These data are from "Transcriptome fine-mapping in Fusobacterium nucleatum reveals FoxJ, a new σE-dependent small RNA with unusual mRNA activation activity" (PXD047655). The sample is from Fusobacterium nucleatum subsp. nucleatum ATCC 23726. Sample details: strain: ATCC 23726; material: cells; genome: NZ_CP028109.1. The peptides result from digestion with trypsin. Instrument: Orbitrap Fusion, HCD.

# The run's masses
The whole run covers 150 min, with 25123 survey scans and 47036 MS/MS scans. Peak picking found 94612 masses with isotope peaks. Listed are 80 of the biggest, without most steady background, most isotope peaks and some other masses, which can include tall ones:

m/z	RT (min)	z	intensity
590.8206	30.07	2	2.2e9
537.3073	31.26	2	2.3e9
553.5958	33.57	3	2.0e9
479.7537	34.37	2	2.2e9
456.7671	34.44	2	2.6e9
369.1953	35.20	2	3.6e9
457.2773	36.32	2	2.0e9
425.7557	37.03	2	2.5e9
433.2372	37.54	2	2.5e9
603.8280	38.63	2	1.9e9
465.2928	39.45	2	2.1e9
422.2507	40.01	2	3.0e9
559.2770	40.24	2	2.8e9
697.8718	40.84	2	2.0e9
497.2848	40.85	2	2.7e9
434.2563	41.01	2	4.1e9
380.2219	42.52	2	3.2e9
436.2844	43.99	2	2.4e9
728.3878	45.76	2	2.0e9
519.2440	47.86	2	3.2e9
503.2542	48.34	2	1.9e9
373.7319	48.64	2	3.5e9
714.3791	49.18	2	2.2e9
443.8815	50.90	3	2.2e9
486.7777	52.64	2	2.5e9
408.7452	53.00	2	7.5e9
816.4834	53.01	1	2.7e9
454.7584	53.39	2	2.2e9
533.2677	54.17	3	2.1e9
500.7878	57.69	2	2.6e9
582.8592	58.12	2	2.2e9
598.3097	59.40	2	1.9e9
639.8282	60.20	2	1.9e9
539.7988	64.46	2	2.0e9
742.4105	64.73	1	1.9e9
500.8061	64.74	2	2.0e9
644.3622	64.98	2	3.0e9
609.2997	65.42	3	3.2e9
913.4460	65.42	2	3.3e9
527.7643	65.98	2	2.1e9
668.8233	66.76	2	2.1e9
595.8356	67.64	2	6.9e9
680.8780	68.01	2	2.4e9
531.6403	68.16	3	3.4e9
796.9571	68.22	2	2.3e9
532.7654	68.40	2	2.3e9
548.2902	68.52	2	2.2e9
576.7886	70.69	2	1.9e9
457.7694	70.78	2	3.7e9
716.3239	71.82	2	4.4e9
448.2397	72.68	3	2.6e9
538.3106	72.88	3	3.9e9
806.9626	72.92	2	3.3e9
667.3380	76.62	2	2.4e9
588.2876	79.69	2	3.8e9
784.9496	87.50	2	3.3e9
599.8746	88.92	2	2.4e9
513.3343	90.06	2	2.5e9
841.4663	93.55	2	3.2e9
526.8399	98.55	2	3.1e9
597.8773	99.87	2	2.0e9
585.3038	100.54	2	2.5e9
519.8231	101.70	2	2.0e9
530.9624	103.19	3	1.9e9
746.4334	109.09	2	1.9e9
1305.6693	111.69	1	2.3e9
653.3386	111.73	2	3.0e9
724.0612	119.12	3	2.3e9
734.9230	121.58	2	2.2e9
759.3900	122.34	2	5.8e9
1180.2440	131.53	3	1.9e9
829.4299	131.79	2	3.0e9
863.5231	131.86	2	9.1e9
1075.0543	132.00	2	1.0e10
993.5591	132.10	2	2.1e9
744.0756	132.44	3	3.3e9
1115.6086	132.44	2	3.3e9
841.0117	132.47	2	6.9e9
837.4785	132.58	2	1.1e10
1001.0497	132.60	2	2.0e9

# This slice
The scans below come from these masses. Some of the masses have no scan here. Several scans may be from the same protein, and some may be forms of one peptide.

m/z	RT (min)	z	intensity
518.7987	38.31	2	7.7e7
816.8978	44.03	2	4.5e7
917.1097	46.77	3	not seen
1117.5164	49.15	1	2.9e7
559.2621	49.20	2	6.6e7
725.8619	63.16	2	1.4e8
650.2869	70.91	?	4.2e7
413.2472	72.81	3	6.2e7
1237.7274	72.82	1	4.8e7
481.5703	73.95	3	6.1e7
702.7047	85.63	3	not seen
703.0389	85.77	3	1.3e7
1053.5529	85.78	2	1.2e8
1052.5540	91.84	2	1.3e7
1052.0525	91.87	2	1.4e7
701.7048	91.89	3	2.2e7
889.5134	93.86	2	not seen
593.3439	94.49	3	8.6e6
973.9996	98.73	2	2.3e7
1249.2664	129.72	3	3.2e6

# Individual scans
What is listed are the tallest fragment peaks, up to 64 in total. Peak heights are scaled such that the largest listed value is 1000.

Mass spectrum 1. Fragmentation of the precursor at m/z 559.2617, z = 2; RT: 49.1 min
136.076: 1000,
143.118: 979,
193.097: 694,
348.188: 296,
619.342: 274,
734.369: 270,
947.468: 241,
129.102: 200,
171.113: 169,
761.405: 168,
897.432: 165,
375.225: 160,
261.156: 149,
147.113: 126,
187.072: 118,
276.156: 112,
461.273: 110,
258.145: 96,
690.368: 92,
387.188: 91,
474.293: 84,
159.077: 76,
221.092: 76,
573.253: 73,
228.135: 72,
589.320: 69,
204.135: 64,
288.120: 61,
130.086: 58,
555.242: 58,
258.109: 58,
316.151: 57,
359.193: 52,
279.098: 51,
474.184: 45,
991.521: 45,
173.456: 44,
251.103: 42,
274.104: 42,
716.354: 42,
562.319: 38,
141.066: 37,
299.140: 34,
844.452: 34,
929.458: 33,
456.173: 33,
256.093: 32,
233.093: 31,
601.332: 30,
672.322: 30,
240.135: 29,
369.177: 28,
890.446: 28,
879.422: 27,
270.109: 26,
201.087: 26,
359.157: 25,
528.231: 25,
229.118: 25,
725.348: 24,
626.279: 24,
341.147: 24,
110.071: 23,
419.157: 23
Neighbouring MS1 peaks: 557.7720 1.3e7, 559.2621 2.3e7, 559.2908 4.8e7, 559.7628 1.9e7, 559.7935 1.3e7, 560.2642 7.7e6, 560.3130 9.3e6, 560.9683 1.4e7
Fragment assignments:
147.113 y1
204.135 y2
261.156 y3
348.188 y4
461.273 y5
562.319 y6
619.342 y7
734.369 y8
897.432 y9
221.092 b2
129.102 y1-H2O
130.086 y1-NH3
601.332 y7-H2O
716.354 y8-H2O
879.422 y9-H2O
193.097 a2
141.066 GT-H2O internal
159.077 GT internal
240.135 LSG-H2O internal
251.103 YD-CO internal
256.093 DGT-H2O internal
258.145 LSG internal
274.104 DGT internal
279.098 YD internal
359.193 GTLS internal
387.188 DGTL internal
136.076 immonium Y
Match: GYYDGTLSGGK (0.99)
Likely also present: GIGEATDVVEK, 2+, precursor 559.29. Ions: b2 171.113, b3 228.135, y2 276.156, y3 375.225, y4 474.293, y5 589.320, y6 690.368, y7 761.405, y8 890.446, y9 947.468

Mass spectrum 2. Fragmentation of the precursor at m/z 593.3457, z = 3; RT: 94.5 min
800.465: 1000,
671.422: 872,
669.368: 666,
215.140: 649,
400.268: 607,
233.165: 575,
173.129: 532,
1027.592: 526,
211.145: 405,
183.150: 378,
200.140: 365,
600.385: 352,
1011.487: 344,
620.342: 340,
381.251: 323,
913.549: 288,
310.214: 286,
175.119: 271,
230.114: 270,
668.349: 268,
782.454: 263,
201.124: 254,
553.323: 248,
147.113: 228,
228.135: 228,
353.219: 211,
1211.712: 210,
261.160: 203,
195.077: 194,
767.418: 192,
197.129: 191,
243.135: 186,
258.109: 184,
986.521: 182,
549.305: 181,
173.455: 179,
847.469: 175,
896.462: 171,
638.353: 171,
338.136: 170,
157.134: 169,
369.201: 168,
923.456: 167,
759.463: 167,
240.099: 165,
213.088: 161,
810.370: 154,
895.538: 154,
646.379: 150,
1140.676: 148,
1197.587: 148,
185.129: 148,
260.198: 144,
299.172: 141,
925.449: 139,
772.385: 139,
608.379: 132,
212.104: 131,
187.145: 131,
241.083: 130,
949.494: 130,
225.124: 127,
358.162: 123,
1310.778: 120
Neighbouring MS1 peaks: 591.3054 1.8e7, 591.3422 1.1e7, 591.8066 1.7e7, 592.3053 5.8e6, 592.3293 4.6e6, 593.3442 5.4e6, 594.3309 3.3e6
Fragment assignments:
147.113 y1
400.268 y3
600.385 y5
671.422 y6
800.465 y7
913.549 y8
1027.592 y9
1140.676 y10
1211.712 y11
1310.778 y12
258.109 b2
638.353 b6
782.454 y7-H2O
895.538 y8-H2O
240.099 b2-H2O
241.083 b2-NH3
338.136 b3-NH3
549.305 b5-H2O
620.342 b6-H2O
847.469 b8-H2O
230.114 a2
299.172 AIN internal
310.214 PLV internal
381.251 PLVA internal
608.379 PLVAIN internal
Match: QEPLVAINIEASIRPK (0.99)

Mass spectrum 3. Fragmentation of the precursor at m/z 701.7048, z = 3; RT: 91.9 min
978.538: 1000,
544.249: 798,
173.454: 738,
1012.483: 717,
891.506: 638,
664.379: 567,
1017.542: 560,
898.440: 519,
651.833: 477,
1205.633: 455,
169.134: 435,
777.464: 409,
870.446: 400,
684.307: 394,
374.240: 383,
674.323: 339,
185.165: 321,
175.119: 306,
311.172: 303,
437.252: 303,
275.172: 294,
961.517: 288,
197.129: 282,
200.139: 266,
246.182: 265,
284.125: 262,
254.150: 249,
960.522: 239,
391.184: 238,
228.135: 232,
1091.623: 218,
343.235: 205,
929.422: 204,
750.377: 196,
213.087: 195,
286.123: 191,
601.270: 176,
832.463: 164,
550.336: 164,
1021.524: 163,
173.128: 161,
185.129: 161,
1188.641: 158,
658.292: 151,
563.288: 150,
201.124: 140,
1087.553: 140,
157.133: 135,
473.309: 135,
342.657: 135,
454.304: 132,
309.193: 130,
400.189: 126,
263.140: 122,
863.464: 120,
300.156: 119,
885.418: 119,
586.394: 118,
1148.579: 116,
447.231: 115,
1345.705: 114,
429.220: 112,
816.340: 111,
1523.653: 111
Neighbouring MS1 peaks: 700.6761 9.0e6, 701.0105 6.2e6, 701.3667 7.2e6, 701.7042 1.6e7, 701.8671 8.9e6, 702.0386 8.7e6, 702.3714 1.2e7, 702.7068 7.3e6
Fragment assignments:
175.119 y1
437.252 y3
550.336 y4
664.379 y5
777.464 y6
891.506 y7
978.538 y8
1091.623 y9
429.220 b4
544.249 b5
601.270 b6
400.189 b8++
898.440 b9
1012.483 b10
563.288 b11++
960.522 y8-H2O
961.517 y8-NH3
1188.641 y10-NH3
684.307 b7-H2O
342.657 b7-H2O++
391.184 b8-H2O++
870.446 a9
169.134 PV-CO internal
173.128 LS-CO internal
197.129 PV internal
200.139 NL-CO internal
201.124 LS internal
228.135 NL internal
263.140 YV internal
311.172 PVN internal
Match: RGNTN[Deamidated]GTPVNLSNLNIYVR (0.98)

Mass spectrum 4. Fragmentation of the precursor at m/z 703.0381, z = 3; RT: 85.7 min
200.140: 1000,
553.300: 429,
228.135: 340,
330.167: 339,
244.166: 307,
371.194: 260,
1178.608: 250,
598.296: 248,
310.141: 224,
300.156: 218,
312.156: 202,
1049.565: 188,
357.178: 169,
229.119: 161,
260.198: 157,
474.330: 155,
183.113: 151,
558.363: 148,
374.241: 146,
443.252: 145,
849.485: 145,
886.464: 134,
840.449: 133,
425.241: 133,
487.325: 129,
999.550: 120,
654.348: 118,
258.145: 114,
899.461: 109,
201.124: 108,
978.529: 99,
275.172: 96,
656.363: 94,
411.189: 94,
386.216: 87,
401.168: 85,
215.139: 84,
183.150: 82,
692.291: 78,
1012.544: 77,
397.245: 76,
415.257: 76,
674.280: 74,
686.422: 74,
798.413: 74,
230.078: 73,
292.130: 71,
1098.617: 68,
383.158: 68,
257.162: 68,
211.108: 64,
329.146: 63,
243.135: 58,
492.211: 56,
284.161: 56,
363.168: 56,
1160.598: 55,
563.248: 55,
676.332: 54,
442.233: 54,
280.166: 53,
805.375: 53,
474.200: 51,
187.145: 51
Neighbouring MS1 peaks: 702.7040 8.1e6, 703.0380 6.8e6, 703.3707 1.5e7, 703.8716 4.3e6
Fragment assignments:
244.166 y2
553.300 y5
654.348 y6
229.119 b2
330.167 b3
443.252 b4
656.363 b6
840.449 b8
211.108 b2-H2O
312.156 b3-H2O
425.241 b4-H2O
201.124 a2
415.257 a4
284.161 VPS internal
310.141 PPD internal
371.194 VPSS internal
397.245 PLSV internal
401.168 PSSE internal
411.189 TPPD internal
Match: LDTLNVPSSEPLSVTPPDPK via the M+1 peak (0.90)

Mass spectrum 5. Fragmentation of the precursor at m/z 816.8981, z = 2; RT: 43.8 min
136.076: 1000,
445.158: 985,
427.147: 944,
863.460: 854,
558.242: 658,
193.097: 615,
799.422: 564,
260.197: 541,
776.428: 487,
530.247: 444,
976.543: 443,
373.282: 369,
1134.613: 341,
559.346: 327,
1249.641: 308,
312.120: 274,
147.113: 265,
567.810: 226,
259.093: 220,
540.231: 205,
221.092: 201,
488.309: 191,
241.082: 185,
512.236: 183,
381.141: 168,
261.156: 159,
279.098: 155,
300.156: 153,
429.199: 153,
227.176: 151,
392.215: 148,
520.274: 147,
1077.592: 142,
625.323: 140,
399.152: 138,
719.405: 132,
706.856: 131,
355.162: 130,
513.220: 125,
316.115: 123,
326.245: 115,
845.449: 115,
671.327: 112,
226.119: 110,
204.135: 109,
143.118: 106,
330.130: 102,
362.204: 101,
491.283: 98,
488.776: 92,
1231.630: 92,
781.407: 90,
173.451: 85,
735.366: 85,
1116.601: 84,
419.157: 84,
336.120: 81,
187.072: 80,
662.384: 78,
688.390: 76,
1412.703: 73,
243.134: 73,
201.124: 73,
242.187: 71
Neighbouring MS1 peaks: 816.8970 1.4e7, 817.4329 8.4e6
Compared with scan 1, this peptide measures about 515.27 Da heavier. Recurring here: scan 1's b2, y1, y2 and y3. Shifted by that mass: scan 1's y4 to 863.460 (y10 here), y5 to 976.543 (y11 here), y6 to 1077.592 (y12 here), y7 to 1134.613 (y13 here), y8 to 1249.641 (y14 here).
Fragment assignments:
147.113 y1
204.135 y2
261.156 y3
362.204 y4
520.274 y6
662.384 y7
719.405 y8
776.428 y9
863.460 y10
976.543 y11
488.776 y11++
1077.592 y12
1134.613 y13
567.810 y13++
1249.641 y14
625.323 y14++
1412.703 y15
706.856 y15++
221.092 b2
845.449 y10-H2O
1116.601 y13-H2O
1231.630 y14-H2O
193.097 a2
201.124 LS internal
279.098 YD internal
336.120 YDG internal
136.076 immonium Y
Match: GYYDGTLSGGK[Methyl]GTTGGK (0.90)

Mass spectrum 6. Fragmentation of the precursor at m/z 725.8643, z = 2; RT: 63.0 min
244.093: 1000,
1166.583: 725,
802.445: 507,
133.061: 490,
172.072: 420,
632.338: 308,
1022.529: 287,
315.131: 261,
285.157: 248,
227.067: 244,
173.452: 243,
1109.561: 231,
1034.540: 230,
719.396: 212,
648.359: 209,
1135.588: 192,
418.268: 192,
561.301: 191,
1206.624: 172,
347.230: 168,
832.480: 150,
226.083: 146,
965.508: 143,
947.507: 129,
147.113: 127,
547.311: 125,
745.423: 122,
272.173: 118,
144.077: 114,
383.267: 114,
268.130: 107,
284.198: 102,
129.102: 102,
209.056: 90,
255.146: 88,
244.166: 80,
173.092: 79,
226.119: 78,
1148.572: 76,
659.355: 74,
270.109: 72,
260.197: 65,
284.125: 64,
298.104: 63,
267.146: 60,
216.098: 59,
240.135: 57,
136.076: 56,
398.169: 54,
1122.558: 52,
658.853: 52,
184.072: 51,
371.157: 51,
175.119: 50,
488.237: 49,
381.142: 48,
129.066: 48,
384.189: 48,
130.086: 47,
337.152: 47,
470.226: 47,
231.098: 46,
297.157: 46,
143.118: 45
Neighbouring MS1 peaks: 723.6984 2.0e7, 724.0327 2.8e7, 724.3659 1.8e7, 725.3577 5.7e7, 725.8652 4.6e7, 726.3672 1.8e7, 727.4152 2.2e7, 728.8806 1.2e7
Fragment assignments:
175.119 y1
272.173 y2
561.301 y5
632.338 y6
745.423 y7
802.445 y8
965.508 y9
1022.529 y10
1109.561 y11
1166.583 y12
172.072 b2
285.157 b3
255.146 y2-NH3
1148.572 y12-H2O
267.146 b3-H2O
268.130 b3-NH3
144.077 a2
136.076 immonium Y
Match: NGLGSGYGLASTTPR (0.90)
Likely also present: DQATSDLATEASLK, 2+, precursor 725.36. Ions: y1 147.113, b2 244.093, y2 260.197, b3 315.131, y3 347.230, y4 418.268, y5 547.311, y6 648.359, y7 719.396, y8 832.480, y9 947.507, y10 1034.540, y11 1135.588, y12 1206.624

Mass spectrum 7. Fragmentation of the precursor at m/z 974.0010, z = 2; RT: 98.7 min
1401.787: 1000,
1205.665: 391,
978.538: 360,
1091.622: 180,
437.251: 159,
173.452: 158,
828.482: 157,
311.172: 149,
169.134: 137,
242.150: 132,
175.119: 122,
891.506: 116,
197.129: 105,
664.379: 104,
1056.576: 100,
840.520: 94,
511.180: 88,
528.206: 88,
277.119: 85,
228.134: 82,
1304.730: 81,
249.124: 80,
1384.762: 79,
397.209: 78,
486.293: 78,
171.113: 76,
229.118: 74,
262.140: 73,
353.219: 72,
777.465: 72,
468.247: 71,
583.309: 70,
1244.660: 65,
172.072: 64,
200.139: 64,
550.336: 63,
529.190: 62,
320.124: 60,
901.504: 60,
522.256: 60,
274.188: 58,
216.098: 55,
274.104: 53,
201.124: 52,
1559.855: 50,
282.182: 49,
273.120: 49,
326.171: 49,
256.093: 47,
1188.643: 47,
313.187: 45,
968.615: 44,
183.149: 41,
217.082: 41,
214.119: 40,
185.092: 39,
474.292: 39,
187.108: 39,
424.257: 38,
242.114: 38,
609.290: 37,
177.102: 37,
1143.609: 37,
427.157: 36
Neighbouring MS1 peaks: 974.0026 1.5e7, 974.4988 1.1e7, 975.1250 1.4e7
Against scan 3, the neutral mass is about 156.11 Da lighter. Shared peaks include that scan's y1, y3, y4, y5, y6, y7, y8 and y9. Shifted by that mass: scan 3's b4 to 273.120 (b3 here).
Fragment assignments:
175.119 y1
274.188 y2
437.251 y3
550.336 y4
664.379 y5
777.465 y6
891.506 y7
978.538 y8
1091.622 y9
1205.665 y10
1304.730 y11
1401.787 y12
1559.855 y14
172.072 b2
273.120 b3
1188.643 y10-NH3
1384.762 y12-NH3
256.093 b3-NH3
427.157 b5-H2O
528.206 b6-H2O
529.190 b6-NH3
169.134 PV-CO internal
197.129 PV internal
200.139 NL-CO internal
201.124 LS internal
214.119 VN internal
216.098 NT internal
217.082 TN[Deamidated] internal
228.134 NL internal
274.104 TN[Deamidated]G internal
311.172 PVN internal
424.257 PVNL internal
Match: GNTN[Deamidated]GTPVNLSNLNIYVR (0.85); else GN[Deamidated]TNGTPVNLSNLNIYVR (0.05)

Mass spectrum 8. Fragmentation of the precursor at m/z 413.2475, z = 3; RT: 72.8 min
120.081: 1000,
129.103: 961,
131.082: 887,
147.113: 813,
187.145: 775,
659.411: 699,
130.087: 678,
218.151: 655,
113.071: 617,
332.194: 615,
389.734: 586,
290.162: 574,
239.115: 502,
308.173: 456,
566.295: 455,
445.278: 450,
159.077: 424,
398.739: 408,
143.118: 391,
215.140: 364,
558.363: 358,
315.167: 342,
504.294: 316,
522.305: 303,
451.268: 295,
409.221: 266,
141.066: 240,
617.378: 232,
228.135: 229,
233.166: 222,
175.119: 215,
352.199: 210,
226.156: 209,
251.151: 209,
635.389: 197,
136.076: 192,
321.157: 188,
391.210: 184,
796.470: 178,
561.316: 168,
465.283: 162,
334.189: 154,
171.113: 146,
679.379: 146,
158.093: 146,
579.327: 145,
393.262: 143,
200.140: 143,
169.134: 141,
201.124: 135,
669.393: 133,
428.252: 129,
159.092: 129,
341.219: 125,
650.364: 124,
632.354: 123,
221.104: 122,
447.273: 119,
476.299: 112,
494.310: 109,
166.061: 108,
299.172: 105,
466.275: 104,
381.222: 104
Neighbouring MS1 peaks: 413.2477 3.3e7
Fragment assignments:
147.113 y1
218.151 y2
332.194 y3
445.278 y4
558.363 y5
659.411 y6
796.470 y7
398.739 y7++
159.077 b2
579.327 b6
129.103 y1-H2O
130.087 y1-NH3
200.140 y2-H2O
201.124 y2-NH3
315.167 y3-NH3
428.252 y4-NH3
389.734 y7-H2O++
141.066 b2-H2O
561.316 b6-H2O
131.082 a2
143.118 IG-CO internal
171.113 IG internal
187.145 TI-CO internal
215.140 TI internal
221.104 HT-H2O internal
228.135 LN internal
239.115 HT internal
251.151 LH internal
299.172 LNA internal
308.173 GLH internal
334.189 LHT-H2O internal
341.219 LLN internal
352.199 LHT internal
409.221 GLHT internal
465.283 LHTL internal
Match: GTIGLHTLLNAK (0.99)

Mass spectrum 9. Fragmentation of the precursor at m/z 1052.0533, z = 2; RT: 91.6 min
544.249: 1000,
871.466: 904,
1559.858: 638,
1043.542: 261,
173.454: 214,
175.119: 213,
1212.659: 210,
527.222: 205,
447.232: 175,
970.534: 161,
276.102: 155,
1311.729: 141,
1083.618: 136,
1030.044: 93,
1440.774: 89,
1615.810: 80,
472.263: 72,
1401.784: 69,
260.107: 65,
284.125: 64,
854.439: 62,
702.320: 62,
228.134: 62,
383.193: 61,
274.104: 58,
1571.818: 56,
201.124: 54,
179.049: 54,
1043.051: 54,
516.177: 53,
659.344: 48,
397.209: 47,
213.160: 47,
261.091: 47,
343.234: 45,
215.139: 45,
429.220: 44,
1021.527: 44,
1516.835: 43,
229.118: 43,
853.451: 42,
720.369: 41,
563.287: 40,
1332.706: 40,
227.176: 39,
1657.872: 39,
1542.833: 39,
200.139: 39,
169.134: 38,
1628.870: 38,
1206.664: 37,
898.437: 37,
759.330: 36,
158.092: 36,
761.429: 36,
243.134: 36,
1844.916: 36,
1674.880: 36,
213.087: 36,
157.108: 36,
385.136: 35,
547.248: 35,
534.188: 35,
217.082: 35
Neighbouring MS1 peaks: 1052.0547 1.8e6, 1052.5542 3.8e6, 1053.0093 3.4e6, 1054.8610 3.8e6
The same neutral mass as scan 3, in a different charge state and at about the same time. Recurring here: scan 3's b4, b5, b9, b11++ and y1.
Fragment assignments:
175.119 y1
1401.784 y12
1559.858 y14
1674.880 y15
429.220 b4
544.249 b5
702.320 b7
898.437 b9
563.287 b11++
720.369 b14++
157.108 y1-H2O
158.092 y1-NH3
1542.833 y14-NH3
1657.872 y15-NH3
527.222 b5-NH3
1043.051 parent-H2O++
1043.542 parent-NH3++
200.139 NL-CO internal
201.124 LS internal
217.082 TN[Deamidated] internal
228.134 NL internal
274.104 TN[Deamidated]G internal
Match: RGNTN[Deamidated]GTPVNLSNLNIYVR (0.90)

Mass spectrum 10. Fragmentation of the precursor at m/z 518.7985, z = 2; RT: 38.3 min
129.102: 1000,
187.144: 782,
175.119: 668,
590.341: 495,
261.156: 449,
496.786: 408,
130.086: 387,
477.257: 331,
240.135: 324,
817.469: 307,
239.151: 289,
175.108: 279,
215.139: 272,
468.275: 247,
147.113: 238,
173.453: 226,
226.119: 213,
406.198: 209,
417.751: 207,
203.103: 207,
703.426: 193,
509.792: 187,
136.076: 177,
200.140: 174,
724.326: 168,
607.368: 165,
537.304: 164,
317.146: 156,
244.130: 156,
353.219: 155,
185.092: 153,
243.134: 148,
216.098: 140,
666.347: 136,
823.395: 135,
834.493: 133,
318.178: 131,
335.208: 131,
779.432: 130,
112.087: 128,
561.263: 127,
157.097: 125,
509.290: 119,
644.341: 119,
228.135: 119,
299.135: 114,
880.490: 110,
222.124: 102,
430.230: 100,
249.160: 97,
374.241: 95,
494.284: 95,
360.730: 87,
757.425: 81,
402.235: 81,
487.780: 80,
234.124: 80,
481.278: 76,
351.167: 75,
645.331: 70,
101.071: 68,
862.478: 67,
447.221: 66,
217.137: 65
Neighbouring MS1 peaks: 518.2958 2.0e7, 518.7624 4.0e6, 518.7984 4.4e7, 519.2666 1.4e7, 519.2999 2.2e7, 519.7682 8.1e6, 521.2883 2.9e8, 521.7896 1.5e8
Fragment assignments:
175.119 y1
494.284 y3
607.368 y4
360.730 y5++
834.493 y6
417.751 y6++
468.275 y7++
203.103 b2
317.146 b3
430.230 b4
862.478 b7
477.257 y3-NH3
590.341 y4-NH3
703.426 y5-NH3
817.469 y6-NH3
185.092 b2-H2O
299.135 b3-H2O
175.108 a2
402.235 a4
509.792 parent-H2O++
112.087 immonium R-NH3
136.076 immonium Y
Match: TTNIIYRR (0.99)
Likely also present: QKLEYINK, 2+, precursor 518.30. Ions: y1 147.113, y2 261.156, y3 374.241, y4 537.304, y5 666.347, y6 779.432

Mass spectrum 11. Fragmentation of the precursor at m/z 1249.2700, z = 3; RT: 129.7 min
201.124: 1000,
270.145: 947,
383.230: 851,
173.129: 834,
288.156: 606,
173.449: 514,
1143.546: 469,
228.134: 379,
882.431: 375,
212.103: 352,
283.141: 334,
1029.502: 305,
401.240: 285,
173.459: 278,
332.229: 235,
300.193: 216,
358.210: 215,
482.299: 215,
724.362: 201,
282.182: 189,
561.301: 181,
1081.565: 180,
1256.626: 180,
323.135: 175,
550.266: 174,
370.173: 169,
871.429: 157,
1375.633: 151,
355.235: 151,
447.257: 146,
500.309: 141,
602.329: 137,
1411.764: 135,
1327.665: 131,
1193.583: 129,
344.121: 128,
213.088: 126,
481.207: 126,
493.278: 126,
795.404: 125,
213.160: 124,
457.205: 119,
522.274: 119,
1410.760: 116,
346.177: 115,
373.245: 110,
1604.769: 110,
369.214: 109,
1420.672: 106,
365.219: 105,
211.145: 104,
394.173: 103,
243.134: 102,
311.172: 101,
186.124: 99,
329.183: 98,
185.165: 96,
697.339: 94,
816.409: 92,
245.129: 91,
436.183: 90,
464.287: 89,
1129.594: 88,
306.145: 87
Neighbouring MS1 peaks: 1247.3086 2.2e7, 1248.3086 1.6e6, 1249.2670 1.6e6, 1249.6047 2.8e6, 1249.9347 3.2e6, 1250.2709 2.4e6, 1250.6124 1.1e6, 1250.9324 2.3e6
Fragment assignments:
332.229 y3
447.257 y4
561.301 y5
724.362 y6
795.404 y7
882.431 y8
1029.502 y9
1143.546 y10
1256.626 y11
1327.665 y12
1604.769 y14
201.124 b2
288.156 b3
401.240 b4
500.309 b5
270.145 b3-H2O
383.230 b4-H2O
482.299 b5-H2O
173.129 a2
373.245 a4
185.165 IV-CO internal
186.124 GK internal
212.103 PN internal
213.160 IV internal
228.134 VQ internal
245.129 PF internal
282.182 VSI-H2O internal
283.141 PNA internal
300.193 VSI internal
306.145 FTG internal
346.177 PFT internal
370.173 PNAS internal
436.183 SAYN internal
481.207 FFDA internal
550.266 PFTGF internal
697.339 PFTGFF internal
Match: TVSIVQPNASPFTGFFFDADYNAINFSAYNN[Deamidated]GKK (0.85)

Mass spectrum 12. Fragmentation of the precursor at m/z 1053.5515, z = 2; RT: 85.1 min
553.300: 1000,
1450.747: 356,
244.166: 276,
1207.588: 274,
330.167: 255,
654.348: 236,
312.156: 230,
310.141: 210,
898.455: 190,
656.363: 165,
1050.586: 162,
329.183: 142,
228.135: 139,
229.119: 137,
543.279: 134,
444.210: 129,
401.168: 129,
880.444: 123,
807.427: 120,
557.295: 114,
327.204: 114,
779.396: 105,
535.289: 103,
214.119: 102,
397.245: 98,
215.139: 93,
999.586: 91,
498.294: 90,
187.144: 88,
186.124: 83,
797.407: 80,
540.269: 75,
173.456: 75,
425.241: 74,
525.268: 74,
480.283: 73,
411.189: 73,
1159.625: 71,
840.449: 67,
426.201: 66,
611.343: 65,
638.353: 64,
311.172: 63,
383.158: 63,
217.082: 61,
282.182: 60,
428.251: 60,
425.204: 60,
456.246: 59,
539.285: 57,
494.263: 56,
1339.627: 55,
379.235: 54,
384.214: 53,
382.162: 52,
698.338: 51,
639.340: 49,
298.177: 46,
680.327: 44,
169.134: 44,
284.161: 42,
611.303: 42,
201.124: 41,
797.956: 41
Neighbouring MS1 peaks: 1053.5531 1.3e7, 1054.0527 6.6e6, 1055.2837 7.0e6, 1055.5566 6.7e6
Fragment assignments:
244.166 y2
456.246 y4
553.300 y5
654.348 y6
1050.586 y10
1450.747 y14
229.119 b2
330.167 b3
557.295 b5
656.363 b6
840.449 b8
535.289 y5-H2O
312.156 b3-H2O
425.241 b4-H2O
539.285 b5-H2O
540.269 b5-NH3
638.353 b6-H2O
639.340 b6-NH3
201.124 a2
186.124 NV-CO internal
187.144 TL-CO internal
214.119 NV internal
215.139 TL internal
217.082 DT internal
228.135 LN internal
284.161 VPS internal
298.177 PLS internal
310.141 PPD internal
311.172 NVP internal
327.204 LNV internal
329.183 TLN internal
397.245 PLSV internal
401.168 PSSE internal
411.189 TPPD internal
428.251 TLNV internal
444.210 DTLN internal
498.294 PLSVT internal
611.303 PSSEPL internal
Match: LDTLNVPSSEPLSVTPPDPK (0.99)

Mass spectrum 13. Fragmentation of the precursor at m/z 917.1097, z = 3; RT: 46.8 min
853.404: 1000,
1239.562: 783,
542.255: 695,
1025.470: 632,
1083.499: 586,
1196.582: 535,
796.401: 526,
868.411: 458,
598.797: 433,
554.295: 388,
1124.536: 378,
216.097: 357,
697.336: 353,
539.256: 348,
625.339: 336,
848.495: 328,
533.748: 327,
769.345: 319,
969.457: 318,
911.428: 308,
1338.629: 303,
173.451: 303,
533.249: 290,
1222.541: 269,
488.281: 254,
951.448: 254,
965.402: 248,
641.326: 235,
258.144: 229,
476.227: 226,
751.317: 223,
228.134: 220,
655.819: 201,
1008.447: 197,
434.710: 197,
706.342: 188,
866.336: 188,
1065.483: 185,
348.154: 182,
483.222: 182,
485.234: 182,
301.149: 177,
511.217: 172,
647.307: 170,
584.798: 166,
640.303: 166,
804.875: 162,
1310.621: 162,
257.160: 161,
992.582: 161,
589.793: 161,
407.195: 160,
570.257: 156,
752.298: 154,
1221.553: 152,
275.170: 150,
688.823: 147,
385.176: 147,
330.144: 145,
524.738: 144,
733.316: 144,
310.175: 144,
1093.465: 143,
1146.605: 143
Fragment assignments:
275.170 y2
488.281 y4
625.339 y5
796.401 y7
911.428 y8
1025.470 y9
1124.536 y10
1239.562 y11
1338.629 y12
301.149 b3
539.256 b5
640.303 b6
769.345 b7
385.176 b7++
868.411 b8
434.710 b8++
969.457 b9
485.234 b9++
1083.499 b10
542.255 b10++
1196.582 b11
598.797 b11++
1310.621 b12
655.819 b12++
706.342 b13++
257.160 y2-H2O
258.144 y2-NH3
1008.447 y9-NH3
1221.553 y11-H2O
1222.541 y11-NH3
951.448 b9-H2O
476.227 b9-H2O++
1065.483 b10-H2O
533.249 b10-H2O++
589.793 b11-H2O++
647.307 b12-NH3++
697.336 b13-H2O++
804.875 b15-NH3++
216.097 TN internal
228.134 NL internal
533.748 b10-H2O++ M+1
Match: KGDTHTEVTNLNTVDVNDGNHNVQK (0.99)

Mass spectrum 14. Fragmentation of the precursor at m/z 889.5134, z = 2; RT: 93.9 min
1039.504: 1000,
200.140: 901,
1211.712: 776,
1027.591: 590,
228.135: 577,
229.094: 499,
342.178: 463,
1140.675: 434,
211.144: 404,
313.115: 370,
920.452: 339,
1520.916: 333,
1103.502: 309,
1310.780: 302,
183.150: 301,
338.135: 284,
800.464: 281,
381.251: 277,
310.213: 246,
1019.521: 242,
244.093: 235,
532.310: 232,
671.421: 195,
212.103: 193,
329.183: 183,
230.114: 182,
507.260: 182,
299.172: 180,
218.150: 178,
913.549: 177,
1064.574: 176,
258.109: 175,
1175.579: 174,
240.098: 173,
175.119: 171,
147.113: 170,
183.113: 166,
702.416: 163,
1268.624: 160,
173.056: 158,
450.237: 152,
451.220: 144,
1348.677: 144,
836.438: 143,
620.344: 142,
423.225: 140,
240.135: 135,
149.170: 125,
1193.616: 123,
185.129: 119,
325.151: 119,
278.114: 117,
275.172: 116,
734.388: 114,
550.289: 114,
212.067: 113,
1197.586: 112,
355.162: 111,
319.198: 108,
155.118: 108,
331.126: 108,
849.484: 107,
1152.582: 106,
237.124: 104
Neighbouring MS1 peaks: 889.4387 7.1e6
Same neutral mass as scan 2, at another charge. The peaks in common include that scan's y1, y6, y7, y8, y9, y10, y11 and y12.
Fragment assignments:
147.113 y1
671.421 y6
800.464 y7
913.549 y8
1027.591 y9
1140.675 y10
1211.712 y11
1310.780 y12
1520.916 y14
258.109 b2
355.162 b3
240.098 b2-H2O
338.135 b3-NH3
450.237 b4-H2O
451.220 b4-NH3
550.289 b5-NH3
620.344 b6-H2O
230.114 a2
299.172 AIN internal
310.213 PLV internal
381.251 PLVA internal
Match: QEPLVAINIEASIRPK (0.99)
Likely also present: DGASVSEIVGENLGMTAK, 2+, precursor 889.43. Ions: b2 173.056, y2 218.150, b3 244.093, y3 319.198, b4 331.126, y5 507.260, y7 734.388, y9 920.452, y10 1019.521, y13 1348.677

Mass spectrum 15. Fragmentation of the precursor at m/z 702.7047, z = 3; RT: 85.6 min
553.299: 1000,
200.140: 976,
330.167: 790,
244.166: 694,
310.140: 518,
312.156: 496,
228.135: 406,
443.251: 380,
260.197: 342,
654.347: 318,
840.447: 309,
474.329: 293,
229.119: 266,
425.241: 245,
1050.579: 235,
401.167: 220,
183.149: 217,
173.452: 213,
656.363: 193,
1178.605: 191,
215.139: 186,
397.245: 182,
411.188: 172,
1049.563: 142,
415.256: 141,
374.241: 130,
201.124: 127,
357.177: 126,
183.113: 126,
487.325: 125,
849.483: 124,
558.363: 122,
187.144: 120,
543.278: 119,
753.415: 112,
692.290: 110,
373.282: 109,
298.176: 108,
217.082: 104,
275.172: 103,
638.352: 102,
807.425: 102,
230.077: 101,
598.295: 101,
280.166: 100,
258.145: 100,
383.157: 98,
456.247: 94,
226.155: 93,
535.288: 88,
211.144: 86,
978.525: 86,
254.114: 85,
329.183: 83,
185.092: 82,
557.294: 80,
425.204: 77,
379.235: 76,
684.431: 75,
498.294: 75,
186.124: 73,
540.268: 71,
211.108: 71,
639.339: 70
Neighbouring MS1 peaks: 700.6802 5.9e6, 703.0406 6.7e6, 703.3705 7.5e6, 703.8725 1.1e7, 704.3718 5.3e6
The same neutral mass as scan 12, in a different charge state and at about the same time. Shared peaks include scan 12's b5, b6, b8, y2, y4, y5, y6 and y10.
Fragment assignments:
244.166 y2
456.247 y4
553.299 y5
654.347 y6
1050.579 y10
229.119 b2
330.167 b3
443.251 b4
557.294 b5
656.363 b6
753.415 b7
840.447 b8
226.155 y2-H2O
535.288 y5-H2O
211.108 b2-H2O
312.156 b3-H2O
425.241 b4-H2O
540.268 b5-NH3
638.352 b6-H2O
639.339 b6-NH3
201.124 a2
415.256 a4
183.149 PL-CO internal
185.092 PS internal
187.144 TL-CO internal
211.144 PL internal
215.139 TL internal
217.082 DT internal
280.166 PLS-H2O internal
298.176 PLS internal
310.140 PPD internal
329.183 TLN internal
397.245 PLSV internal
401.167 PSSE internal
411.188 TPPD internal
498.294 PLSVT internal
Match: LDTLNVPSSEPLSVTPPDPK (0.99)
Likely also present: NIEAEYQALVQK, 2+, precursor 703.37. Ions: b2 228.135, y2 275.172, b3 357.177, y3 374.241, y4 487.325, y5 558.363, y7 849.483, y8 978.525, y9 1049.563, y10 1178.605

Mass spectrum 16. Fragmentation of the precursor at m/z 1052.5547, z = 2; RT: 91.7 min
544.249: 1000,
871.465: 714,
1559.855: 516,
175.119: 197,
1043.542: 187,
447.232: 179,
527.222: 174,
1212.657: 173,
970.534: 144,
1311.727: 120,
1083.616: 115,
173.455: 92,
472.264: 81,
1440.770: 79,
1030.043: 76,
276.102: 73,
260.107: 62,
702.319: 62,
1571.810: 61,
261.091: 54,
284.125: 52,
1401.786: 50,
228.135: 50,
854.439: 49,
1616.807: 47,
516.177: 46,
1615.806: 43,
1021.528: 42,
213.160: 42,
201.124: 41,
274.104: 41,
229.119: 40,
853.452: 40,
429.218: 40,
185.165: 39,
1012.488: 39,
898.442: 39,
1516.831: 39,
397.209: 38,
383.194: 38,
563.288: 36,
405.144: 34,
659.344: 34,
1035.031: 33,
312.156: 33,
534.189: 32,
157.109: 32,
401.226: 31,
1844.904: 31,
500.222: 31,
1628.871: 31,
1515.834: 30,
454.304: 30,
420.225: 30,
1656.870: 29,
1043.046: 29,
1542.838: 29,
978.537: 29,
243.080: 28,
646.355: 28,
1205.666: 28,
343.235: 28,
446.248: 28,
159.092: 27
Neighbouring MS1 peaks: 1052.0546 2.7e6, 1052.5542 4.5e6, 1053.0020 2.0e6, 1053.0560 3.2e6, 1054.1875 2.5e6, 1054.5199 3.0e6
Fragment assignments:
175.119 y1
978.537 y8
1205.666 y10
1401.786 y12
1559.855 y14
429.218 b4
544.249 b5
702.319 b7
898.442 b9
1012.488 b10
563.288 b11++
157.109 y1-H2O
420.225 y3-NH3
1542.838 y14-NH3
1656.870 y15-H2O
527.222 b5-NH3
401.226 a4
1043.046 parent-H2O++
1043.542 parent-NH3++
201.124 LS internal
228.135 NL internal
274.104 TN[Deamidated]G internal
Match: RGNTN[Deamidated]GTPVNLSNLNIYVR via the M+1 peak (0.80)

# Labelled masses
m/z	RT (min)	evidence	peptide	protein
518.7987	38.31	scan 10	TTNIIYRR	Autotransporter domain-containing protein (D5RDX9)
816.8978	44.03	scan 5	GYYDGTLSGGK[Methyl]GTTGGK	Autotransporter domain-containing protein (D5RDX9)
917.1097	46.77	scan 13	KGDTHTEVTNLNTVDVNDGNHNVQK	Autotransporter domain-containing protein (D5RDX9)
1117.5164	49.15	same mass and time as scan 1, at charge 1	GYYDGTLSGGK	Autotransporter domain-containing protein (D5RDX9)
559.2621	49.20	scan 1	GYYDGTLSGGK	Autotransporter domain-containing protein (D5RDX9)
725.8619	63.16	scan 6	NGLGSGYGLASTTPR	Autotransporter domain-containing protein (D5RDX9)
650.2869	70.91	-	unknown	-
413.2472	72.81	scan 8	GTIGLHTLLNAK	Autotransporter domain-containing protein (D5RDX9)
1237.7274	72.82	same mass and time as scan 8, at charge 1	GTIGLHTLLNAK	Autotransporter domain-containing protein (D5RDX9)
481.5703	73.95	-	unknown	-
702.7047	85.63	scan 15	LDTLNVPSSEPLSVTPPDPK	Autotransporter domain-containing protein (D5RDX9)
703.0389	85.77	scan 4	LDTLNVPSSEPLSVTPPDPK via the M+1 peak	Autotransporter domain-containing protein (D5RDX9)
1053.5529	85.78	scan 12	LDTLNVPSSEPLSVTPPDPK	Autotransporter domain-containing protein (D5RDX9)
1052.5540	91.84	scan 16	RGNTN[Deamidated]GTPVNLSNLNIYVR via the M+1 peak (uncertain)	Autotransporter domain-containing protein (D5RDX9), if the peptide is right
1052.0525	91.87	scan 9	RGNTN[Deamidated]GTPVNLSNLNIYVR	Autotransporter domain-containing protein (D5RDX9)
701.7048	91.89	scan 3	RGNTN[Deamidated]GTPVNLSNLNIYVR	Autotransporter domain-containing protein (D5RDX9)
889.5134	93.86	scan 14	QEPLVAINIEASIRPK	Autotransporter domain-containing protein (D5RDX9)
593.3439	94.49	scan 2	QEPLVAINIEASIRPK	Autotransporter domain-containing protein (D5RDX9)
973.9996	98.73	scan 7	GNTN[Deamidated]GTPVNLSNLNIYVR	Autotransporter domain-containing protein (D5RDX9)
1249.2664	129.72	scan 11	TVSIVQPNASPFTGFFFDADYNAINFSAYNN[Deamidated]GKK	Autotransporter domain-containing protein (D5RDX9)

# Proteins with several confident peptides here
- Scans 1, 2, 3, 4, 5, 6, 7, 8, 9, 10, 11, 12, 13, 14 and 15: 11 peptides of Autotransporter domain-containing protein (HMPREF0397_1414, D5RDX9). These scans cover residues 179-209, 228-247, 252-285, 322-346, 350-392 and 418-429 of its 2072 residues. Scan 16 may belong here too.